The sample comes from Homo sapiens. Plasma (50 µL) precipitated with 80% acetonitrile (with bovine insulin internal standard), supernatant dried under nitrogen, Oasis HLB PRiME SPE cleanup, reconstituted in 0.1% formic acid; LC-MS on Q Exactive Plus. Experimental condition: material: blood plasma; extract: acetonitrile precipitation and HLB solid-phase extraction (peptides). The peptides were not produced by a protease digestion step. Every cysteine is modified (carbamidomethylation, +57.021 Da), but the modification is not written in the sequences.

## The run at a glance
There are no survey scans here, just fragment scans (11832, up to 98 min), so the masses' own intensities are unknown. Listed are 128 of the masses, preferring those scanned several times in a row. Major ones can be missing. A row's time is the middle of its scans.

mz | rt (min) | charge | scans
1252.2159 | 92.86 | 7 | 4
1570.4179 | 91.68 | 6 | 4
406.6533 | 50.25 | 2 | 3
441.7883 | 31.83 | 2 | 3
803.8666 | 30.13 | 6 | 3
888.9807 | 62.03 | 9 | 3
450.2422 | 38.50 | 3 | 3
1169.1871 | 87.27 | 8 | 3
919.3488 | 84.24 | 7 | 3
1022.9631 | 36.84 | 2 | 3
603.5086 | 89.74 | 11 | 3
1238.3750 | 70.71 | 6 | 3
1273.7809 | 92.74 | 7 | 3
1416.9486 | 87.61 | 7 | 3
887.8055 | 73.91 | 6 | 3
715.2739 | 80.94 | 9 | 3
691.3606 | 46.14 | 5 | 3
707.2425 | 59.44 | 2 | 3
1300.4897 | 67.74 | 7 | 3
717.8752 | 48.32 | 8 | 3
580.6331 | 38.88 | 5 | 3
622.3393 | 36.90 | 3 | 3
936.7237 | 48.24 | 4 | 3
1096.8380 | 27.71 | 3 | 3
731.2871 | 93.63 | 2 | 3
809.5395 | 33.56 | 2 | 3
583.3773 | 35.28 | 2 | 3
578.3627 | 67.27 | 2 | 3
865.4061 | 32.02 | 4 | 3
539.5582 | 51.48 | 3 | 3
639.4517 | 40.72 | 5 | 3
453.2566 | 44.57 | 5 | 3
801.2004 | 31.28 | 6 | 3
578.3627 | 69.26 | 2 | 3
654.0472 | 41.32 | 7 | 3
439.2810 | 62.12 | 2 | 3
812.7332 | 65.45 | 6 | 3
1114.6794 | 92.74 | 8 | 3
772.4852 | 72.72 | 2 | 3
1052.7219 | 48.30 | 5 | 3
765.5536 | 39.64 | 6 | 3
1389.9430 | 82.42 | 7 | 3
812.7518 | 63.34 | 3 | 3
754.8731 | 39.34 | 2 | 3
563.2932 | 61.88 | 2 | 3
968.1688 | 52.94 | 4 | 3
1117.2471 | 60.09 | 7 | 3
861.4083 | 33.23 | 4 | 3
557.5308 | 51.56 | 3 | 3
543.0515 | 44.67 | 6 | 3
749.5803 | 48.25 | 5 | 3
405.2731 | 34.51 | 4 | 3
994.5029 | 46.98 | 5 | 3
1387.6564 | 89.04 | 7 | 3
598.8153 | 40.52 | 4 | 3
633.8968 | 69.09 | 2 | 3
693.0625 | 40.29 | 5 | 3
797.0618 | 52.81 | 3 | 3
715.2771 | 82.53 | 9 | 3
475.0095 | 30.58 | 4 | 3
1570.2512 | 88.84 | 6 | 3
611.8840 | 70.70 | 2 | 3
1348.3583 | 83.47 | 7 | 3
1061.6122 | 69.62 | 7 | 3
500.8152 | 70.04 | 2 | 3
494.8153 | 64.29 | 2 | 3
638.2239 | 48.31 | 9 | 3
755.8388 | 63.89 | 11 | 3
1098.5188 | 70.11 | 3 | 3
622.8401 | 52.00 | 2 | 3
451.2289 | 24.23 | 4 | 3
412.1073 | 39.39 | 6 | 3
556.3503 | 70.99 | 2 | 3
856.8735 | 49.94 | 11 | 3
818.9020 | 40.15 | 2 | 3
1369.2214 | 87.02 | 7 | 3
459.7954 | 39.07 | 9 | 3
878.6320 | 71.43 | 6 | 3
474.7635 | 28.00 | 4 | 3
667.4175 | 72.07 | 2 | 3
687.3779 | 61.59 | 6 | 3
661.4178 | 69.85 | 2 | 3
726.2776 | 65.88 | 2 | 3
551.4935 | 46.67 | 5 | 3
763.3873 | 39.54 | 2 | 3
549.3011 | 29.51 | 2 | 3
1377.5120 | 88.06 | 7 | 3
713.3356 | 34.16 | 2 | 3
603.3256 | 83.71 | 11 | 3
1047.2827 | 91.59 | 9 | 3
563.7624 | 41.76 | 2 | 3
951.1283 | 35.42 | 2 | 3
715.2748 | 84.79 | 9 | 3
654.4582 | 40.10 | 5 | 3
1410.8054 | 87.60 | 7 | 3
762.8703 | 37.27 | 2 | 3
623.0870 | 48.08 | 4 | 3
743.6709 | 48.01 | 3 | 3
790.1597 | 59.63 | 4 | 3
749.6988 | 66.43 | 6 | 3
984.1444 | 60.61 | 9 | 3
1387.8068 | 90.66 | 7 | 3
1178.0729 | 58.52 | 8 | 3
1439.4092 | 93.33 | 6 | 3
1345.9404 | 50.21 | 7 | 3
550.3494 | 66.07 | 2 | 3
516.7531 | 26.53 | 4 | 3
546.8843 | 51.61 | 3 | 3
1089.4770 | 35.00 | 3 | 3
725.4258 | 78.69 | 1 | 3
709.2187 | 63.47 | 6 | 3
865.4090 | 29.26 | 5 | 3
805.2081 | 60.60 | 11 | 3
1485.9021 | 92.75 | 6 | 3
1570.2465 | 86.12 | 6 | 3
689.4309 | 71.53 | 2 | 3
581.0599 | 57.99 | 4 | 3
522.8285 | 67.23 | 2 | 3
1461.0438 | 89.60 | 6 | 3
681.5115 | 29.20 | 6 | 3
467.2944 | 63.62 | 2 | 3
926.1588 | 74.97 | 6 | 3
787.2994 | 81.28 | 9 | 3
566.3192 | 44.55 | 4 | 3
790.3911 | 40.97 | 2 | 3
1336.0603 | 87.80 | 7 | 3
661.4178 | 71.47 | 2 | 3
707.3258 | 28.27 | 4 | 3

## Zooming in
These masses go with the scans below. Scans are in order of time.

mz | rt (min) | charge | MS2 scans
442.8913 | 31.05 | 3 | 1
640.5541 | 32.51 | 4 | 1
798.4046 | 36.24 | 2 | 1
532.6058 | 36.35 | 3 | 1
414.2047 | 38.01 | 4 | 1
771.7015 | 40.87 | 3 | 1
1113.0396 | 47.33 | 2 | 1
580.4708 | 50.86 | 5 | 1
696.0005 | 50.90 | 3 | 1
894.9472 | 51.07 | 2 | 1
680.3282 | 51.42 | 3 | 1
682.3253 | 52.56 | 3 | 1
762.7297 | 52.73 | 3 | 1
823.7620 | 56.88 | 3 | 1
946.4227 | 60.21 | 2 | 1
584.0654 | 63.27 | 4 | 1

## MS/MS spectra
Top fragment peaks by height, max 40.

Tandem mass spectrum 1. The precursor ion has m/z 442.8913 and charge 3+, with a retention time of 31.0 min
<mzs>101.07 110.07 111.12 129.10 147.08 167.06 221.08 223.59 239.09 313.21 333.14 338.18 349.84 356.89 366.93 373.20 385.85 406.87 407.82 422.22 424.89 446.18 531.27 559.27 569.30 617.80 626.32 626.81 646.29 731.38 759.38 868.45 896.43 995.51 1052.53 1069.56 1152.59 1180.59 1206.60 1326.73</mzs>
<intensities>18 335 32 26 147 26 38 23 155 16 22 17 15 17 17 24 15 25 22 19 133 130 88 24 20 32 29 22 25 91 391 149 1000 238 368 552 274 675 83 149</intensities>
Putative peptide: RECISIHVGQAG, 99%
Peak assignments: 896.43 (b7); 1180.59 (b10); 759.38 (b6); 1052.53 (b9); 110.07 (imm H); 1152.59 (a10); 995.51 (b8); 868.45 (a7); 147.08 (y2); 446.18 (b3); 731.38 (a6); 531.27 (a4); 617.80 (b11-NH3(2+)); 626.32 (b11(2+)); 646.29 (b5); 559.27 (b4); 223.59 (b3(2+)); 422.22 (internal HVGQ); 101.07 (imm Q); 338.18 (internal SIH)

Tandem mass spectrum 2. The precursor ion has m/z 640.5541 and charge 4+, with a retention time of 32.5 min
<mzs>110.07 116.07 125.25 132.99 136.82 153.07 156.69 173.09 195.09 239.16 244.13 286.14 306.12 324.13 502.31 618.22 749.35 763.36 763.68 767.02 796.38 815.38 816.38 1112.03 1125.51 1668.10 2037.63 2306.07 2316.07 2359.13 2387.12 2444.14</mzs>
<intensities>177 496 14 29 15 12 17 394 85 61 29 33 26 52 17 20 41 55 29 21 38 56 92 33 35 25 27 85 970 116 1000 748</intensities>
Putative peptide: KDVSEYSCRELHFTRYVTDGP, 60%; something else, 40%
Peak assignments: 2387.12 (b19); 2316.07 (y19); 2444.14 (b20); 116.07 (y1); 173.09 (y2); 110.07 (imm H); 2359.13 (a19); 815.38 (b20(3+)); 796.38 (b19(3+)); 1125.51 (b9); 244.13 (b2)

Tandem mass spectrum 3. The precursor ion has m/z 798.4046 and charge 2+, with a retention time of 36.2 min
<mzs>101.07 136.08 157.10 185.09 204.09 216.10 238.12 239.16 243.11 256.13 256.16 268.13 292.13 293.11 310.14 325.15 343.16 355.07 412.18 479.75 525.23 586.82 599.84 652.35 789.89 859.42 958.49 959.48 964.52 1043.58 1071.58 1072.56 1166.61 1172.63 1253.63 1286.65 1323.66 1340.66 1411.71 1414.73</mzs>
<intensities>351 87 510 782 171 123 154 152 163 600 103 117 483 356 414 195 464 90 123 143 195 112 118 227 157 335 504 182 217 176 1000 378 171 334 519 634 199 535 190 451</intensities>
Putative peptide: SPASSTTARVITNQY, 99%
Peak assignments: 1071.58 (b11); 185.09 (b2); 1286.65 (b13); 256.13 (b3); 1340.66 (y12); 1253.63 (y11); 157.10 (a2); 958.49 (b10); 292.13 (y2-H2O); 343.16 (b4); 1414.73 (b14); 310.14 (y2); 293.11 (y2-NH3); 101.07 (imm Q); 859.42 (b9); 1172.63 (b12); 964.52 (y8); 1323.66 (y12-NH3); 325.15 (b4-H2O); 525.23 (y4); 1411.71 (y13); 1043.58 (a11); 1166.61 (y10); 243.11 (internal NQ); 789.89 (prec-NH3(2+)); 238.12 (b3-H2O); 479.75 (b10(2+)); 412.18 (b5-H2O); 216.10 (internal TN); 586.82 (b12(2+)); 136.08 (imm Y)

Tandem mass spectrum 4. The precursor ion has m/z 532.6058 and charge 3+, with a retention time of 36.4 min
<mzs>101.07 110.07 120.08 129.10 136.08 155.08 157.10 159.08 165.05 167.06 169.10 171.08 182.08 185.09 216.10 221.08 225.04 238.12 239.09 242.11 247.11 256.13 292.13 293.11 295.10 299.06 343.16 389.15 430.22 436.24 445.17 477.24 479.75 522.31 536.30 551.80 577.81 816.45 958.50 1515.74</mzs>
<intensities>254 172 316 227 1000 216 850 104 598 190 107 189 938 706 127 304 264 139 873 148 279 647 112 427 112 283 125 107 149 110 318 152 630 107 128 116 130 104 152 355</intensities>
The same neutral mass as scan 3, at another charge and at about the same time. Recurring here: that scan's b2, b3, b4, b10 and b10(2+).
Putative peptide: SPASSTTARVITNQY, 99%
Peak assignments: 136.08 (imm Y); 182.08 (y1); 157.10 (a2); 185.09 (b2); 256.13 (b3); 479.75 (b10(2+)); 293.11 (y2-NH3); 101.07 (imm Q); 958.50 (b10); 430.22 (b9(2+)); 238.12 (b3-H2O); 577.81 (b12-H2O(2+)); 536.30 (b11(2+)); 216.10 (internal TN); 343.16 (b4); 292.13 (y2-H2O); 169.10 (internal PA); 159.08 (internal AS)

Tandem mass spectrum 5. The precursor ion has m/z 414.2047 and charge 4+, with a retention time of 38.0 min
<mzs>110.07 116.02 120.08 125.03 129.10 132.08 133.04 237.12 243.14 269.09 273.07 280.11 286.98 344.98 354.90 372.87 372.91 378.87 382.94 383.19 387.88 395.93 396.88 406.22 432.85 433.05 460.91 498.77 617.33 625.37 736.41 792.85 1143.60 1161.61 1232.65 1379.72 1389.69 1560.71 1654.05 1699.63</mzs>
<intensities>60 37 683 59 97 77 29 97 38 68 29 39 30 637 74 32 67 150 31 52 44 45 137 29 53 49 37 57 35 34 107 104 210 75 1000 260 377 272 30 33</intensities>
Putative peptide: NCFAIRHFENKFA, 85%; something else, 15%
Peak assignments: 1232.65 (y10); 120.08 (imm F); 1379.72 (y11); 1143.60 (y9-H2O); 237.12 (y2); 1161.61 (y9); 110.07 (imm H); 387.88 (y9(3+)); 243.14 (internal NK); 133.04 (imm C(cam))

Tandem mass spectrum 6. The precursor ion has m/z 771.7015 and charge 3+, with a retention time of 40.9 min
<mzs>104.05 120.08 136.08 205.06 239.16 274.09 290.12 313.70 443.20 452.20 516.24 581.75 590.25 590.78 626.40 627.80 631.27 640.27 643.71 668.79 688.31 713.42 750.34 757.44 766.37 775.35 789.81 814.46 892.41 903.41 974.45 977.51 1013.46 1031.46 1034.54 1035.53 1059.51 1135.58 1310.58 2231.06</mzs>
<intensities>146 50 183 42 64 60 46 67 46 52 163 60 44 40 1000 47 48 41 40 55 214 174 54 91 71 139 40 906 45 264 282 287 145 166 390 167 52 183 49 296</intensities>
Putative peptide: MGTNRGASQAGM[Oxidation]TGYGMPRQIL, 99%
Peak assignments: 626.40 (y5); 814.46 (y7); 1034.54 (y9); 977.51 (y8); 974.45 (b10); 903.41 (b9); 688.31 (b7); 1135.58 (y10); 136.08 (imm Y); 1031.46 (b11); 516.24 (b11(2+)); 104.05 (imm M); 1013.46 (b11-H2O); 775.35 (b8); 757.44 (y6); 313.70 (y5(2+)); 668.79 (b14(2+)); 452.20 (b9(2+)); 631.27 (b13-H2O(2+)); 290.12 (b3); 443.20 (b9-H2O(2+)); 205.06 (internal GM[Oxidation]); 640.27 (b13(2+))

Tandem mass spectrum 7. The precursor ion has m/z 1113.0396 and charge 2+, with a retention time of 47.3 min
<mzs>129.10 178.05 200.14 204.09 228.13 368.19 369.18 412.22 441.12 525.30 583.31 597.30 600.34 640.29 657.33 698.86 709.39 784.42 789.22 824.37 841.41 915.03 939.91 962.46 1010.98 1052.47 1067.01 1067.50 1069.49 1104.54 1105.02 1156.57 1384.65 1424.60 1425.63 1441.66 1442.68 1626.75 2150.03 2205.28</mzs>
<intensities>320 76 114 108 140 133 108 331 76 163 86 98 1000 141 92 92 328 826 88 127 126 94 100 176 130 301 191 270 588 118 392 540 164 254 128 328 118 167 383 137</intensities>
Putative peptide: QEKPSSPSPMPSSTPSPSLNLG, 90%
Peak assignments: 600.34 (y6); 784.42 (y8); 1069.49 (b10); 1156.57 (y12); 2150.03 (b21); 412.22 (internal PSLN); 1441.66 (b14); 1052.47 (b10-NH3); 1067.01 (b21-NH3(2+)); 525.30 (internal PSLNL); 640.29 (b6-NH3); 228.13 (internal LN); 368.19 (b3-H2O); 824.37 (b8-NH3); 841.41 (b8); 1104.54 (prec-NH3(2+)); 200.14 (internal LN-CO); 369.18 (b3-NH3); 657.33 (b6); 583.31 (y6-NH3)

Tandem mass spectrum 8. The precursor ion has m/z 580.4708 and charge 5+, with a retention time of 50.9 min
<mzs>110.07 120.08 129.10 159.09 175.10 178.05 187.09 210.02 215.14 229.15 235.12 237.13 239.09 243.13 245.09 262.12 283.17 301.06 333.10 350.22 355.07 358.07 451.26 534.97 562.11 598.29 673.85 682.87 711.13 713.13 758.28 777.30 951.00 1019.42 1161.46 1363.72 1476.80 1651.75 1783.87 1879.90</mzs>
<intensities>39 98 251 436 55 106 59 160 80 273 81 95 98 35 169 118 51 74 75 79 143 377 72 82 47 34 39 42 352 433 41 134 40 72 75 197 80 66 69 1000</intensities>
Putative peptide: LEKCCAAADPHECYAKVFDEFKPL, 60%; something else, 40%
Peak assignments: 1879.90 (y15); 229.15 (y2); 120.08 (imm F); 215.14 (a2); 1019.42 (b9); 110.07 (imm H); 243.13 (b2)

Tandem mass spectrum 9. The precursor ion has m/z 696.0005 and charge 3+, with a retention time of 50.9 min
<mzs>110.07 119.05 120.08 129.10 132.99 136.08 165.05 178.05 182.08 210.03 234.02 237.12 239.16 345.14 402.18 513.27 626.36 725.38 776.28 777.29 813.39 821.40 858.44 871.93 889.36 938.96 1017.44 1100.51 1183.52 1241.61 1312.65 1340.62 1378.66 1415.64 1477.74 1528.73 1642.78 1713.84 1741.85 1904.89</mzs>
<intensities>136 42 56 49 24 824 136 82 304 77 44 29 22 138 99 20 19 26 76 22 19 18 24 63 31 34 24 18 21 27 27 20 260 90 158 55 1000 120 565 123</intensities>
Putative peptide: TYHGDSDLQLERINVYY, 99%
Peak assignments: 1642.78 (b14); 136.08 (imm Y); 1741.85 (b15); 182.08 (y1); 345.14 (y2); 110.07 (imm H); 1904.89 (b16); 1713.84 (a15); 402.18 (b3); 1415.64 (b12); 776.28 (b7); 1528.73 (b13); 889.36 (b8); 237.12 (a2); 1017.44 (b9); 813.39 (b14-NH3(2+))

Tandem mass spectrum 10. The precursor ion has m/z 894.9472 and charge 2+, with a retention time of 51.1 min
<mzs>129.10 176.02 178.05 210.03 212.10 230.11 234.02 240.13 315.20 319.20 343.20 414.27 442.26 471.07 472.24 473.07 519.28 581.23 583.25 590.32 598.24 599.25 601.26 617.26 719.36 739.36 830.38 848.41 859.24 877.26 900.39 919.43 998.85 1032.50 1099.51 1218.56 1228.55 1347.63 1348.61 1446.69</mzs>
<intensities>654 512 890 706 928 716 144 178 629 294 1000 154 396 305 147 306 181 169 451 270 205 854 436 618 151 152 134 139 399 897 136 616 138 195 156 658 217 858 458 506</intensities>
Putative peptide: ASALVEGEIAEEAAEKAT, 99%
Peak assignments: 343.20 (b4); 212.10 (b3-H2O); 1347.63 (y13); 230.11 (b3); 1218.56 (y12); 315.20 (a4); 919.43 (y9); 1446.69 (y14); 442.26 (b5); 319.20 (y3); 590.32 (y6); 1032.50 (y10); 519.28 (y5); 414.27 (a5); 739.36 (b8-H2O); 719.36 (y7); 848.41 (y8); 830.38 (y8-H2O)

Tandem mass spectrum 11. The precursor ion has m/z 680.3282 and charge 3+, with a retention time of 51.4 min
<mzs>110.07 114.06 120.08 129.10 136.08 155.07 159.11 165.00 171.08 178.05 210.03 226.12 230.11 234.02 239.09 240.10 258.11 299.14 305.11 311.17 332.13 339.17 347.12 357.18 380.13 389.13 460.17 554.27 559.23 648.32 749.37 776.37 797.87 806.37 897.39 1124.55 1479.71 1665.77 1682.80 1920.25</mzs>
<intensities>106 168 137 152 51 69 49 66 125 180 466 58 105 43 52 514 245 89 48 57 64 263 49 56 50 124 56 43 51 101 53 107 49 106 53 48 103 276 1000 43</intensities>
Putative peptide: [Acetyl]-AGSVADSDAVVKLDDGHLNN, 90%
Peak assignments: 1682.80 (y16); 240.10 (b3-H2O); 1665.77 (y16-NH3); 339.17 (b4-H2O); 258.11 (b3); 114.06 (b1); 171.08 (b2); 389.13 (internal ADSD); 110.07 (imm H); 806.37 (y15(2+)); 230.11 (a3); 1479.71 (y14-NH3); 357.18 (b4); 797.87 (y15-NH3(2+)); 554.27 (y5)

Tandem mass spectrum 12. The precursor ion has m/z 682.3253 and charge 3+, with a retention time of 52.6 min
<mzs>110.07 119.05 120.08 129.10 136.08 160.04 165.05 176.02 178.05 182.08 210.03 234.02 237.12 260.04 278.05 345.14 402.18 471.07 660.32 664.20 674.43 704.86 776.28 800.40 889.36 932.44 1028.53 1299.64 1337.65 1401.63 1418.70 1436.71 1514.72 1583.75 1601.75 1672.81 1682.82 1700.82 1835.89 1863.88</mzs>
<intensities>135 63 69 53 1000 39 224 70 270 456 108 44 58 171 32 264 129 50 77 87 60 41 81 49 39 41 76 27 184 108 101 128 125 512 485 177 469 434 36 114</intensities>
Putative peptide: TYHGDSDLQLDRISVYY, 99%
Peak assignments: 136.08 (imm Y); 1583.75 (b14-H2O); 1601.75 (b14); 1682.82 (b15-H2O); 182.08 (y1); 1700.82 (b15); 345.14 (y2); 1672.81 (a15); 110.07 (imm H); 402.18 (b3); 1514.72 (b13); 1863.88 (b16); 1401.63 (b12); 776.28 (b7); 1028.53 (y8); 237.12 (a2); 932.44 (b16(2+)); 889.36 (b8); 1835.89 (a16)

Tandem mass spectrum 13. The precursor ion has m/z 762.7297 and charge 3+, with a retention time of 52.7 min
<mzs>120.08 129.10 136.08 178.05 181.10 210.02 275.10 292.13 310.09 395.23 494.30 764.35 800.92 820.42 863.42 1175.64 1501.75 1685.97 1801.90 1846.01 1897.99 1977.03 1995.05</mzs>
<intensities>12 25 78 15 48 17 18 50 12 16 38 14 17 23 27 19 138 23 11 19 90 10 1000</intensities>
Putative peptide: YQPPTVVPGGDLAKVQRAVCM, 90%
Peak assignments: 1995.05 (y19); 1501.75 (y14); 1897.99 (y18); 136.08 (imm Y); 292.13 (b2); 494.30 (internal PPTVV); 863.42 (y7); 1175.64 (y10); 275.10 (b2-NH3); 800.92 (y15(2+)); 395.23 (internal PPTV); 764.35 (y6); 310.09 (y2); 1977.03 (y19-H2O)

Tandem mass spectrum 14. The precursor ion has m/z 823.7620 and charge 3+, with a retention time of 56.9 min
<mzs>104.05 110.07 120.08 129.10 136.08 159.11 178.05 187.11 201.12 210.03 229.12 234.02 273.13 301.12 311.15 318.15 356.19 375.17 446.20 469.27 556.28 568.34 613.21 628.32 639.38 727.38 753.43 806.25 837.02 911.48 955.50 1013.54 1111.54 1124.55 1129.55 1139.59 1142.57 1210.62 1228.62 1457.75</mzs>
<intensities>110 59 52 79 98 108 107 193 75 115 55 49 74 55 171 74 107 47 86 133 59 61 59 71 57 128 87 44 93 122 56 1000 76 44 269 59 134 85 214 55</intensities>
Putative peptide: SVMPSPKVSDTVVEPYNAVLSIH, 99%
Peak assignments: 1013.54 (y9); 1129.55 (b11); 1228.62 (b12); 187.11 (b2); 1142.57 (y10); 469.27 (y4); 727.38 (b7); 104.05 (imm M); 159.11 (a2); 356.19 (y3); 136.08 (imm Y); 753.43 (y7); 446.20 (internal PYNA); 1210.62 (b12-H2O); 1111.54 (b11-H2O); 201.12 (internal TV); 318.15 (b3); 568.34 (y5); 556.28 (b11-H2O(2+)); 110.07 (imm H); 639.38 (y6); 229.12 (internal VE); 375.17 (internal PYN)

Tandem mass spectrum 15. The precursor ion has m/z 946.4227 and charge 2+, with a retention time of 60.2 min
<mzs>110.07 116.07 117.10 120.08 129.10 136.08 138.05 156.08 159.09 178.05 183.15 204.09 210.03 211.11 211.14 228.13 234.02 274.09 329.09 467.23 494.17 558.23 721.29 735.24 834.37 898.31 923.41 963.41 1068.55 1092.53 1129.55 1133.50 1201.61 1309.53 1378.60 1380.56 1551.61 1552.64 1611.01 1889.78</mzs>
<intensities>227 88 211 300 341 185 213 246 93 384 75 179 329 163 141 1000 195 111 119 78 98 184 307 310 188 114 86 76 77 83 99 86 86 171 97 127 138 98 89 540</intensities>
Putative peptide: VQIGNACWELYCLEH, 99%
Peak assignments: 228.13 (b2); 721.29 (y5); 156.08 (y1); 110.07 (imm H); 834.37 (y6); 136.08 (imm Y); 558.23 (y4); 1309.53 (y9); 211.11 (b2-NH3); 1551.61 (y12); 1380.56 (y10); 159.09 (imm W); 963.41 (y7)

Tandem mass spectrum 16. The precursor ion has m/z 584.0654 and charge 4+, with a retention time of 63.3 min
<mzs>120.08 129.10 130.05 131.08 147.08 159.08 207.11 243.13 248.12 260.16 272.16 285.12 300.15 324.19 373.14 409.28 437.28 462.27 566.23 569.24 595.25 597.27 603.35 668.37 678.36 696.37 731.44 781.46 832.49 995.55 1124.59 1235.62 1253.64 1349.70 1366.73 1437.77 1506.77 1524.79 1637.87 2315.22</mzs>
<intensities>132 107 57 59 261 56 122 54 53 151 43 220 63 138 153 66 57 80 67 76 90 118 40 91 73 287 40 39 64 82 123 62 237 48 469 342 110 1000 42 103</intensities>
Putative peptide: SFKVSFLSALEEYTKKLNTQ, 99%
Peak assignments: 1524.79 (y13); 1366.73 (y11); 1437.77 (y12); 696.37 (b6); 147.08 (y1); 1253.64 (y10); 120.08 (imm F); 1124.59 (y9); 207.11 (a2); 1506.77 (y13-H2O); 668.37 (a6); 995.55 (y8); 462.27 (b4); 678.36 (b6-H2O); 832.49 (y7); 1235.62 (y10-H2O); 131.08 (internal SA-CO); 130.05 (y1-NH3); 159.08 (internal SA); 243.13 (internal LE); 248.12 (y2); 1349.70 (y11-NH3); 272.16 (internal LSA); 1637.87 (y14); 731.44 (y6); 603.35 (y5)

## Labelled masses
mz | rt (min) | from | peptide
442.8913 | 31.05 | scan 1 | RECISIHVGQAG
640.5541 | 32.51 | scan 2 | KDVSEYSCRELHFTRYVTDGP (uncertain)
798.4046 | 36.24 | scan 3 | SPASSTTARVITNQY
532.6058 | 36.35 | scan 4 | SPASSTTARVITNQY
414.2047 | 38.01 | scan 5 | NCFAIRHFENKFA
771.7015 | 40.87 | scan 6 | MGTNRGASQAGM[Oxidation]TGYGMPRQIL
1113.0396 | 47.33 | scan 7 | QEKPSSPSPMPSSTPSPSLNLG
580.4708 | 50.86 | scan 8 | LEKCCAAADPHECYAKVFDEFKPL (uncertain)
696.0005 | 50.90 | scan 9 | TYHGDSDLQLERINVYY
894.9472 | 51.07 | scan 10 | ASALVEGEIAEEAAEKAT
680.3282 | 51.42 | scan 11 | [Acetyl]-AGSVADSDAVVKLDDGHLNN
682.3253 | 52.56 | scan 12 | TYHGDSDLQLDRISVYY
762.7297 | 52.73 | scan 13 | YQPPTVVPGGDLAKVQRAVCM
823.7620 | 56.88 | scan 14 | SVMPSPKVSDTVVEPYNAVLSIH
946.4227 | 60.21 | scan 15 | VQIGNACWELYCLEH
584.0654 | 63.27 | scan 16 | SFKVSFLSALEEYTKKLNTQ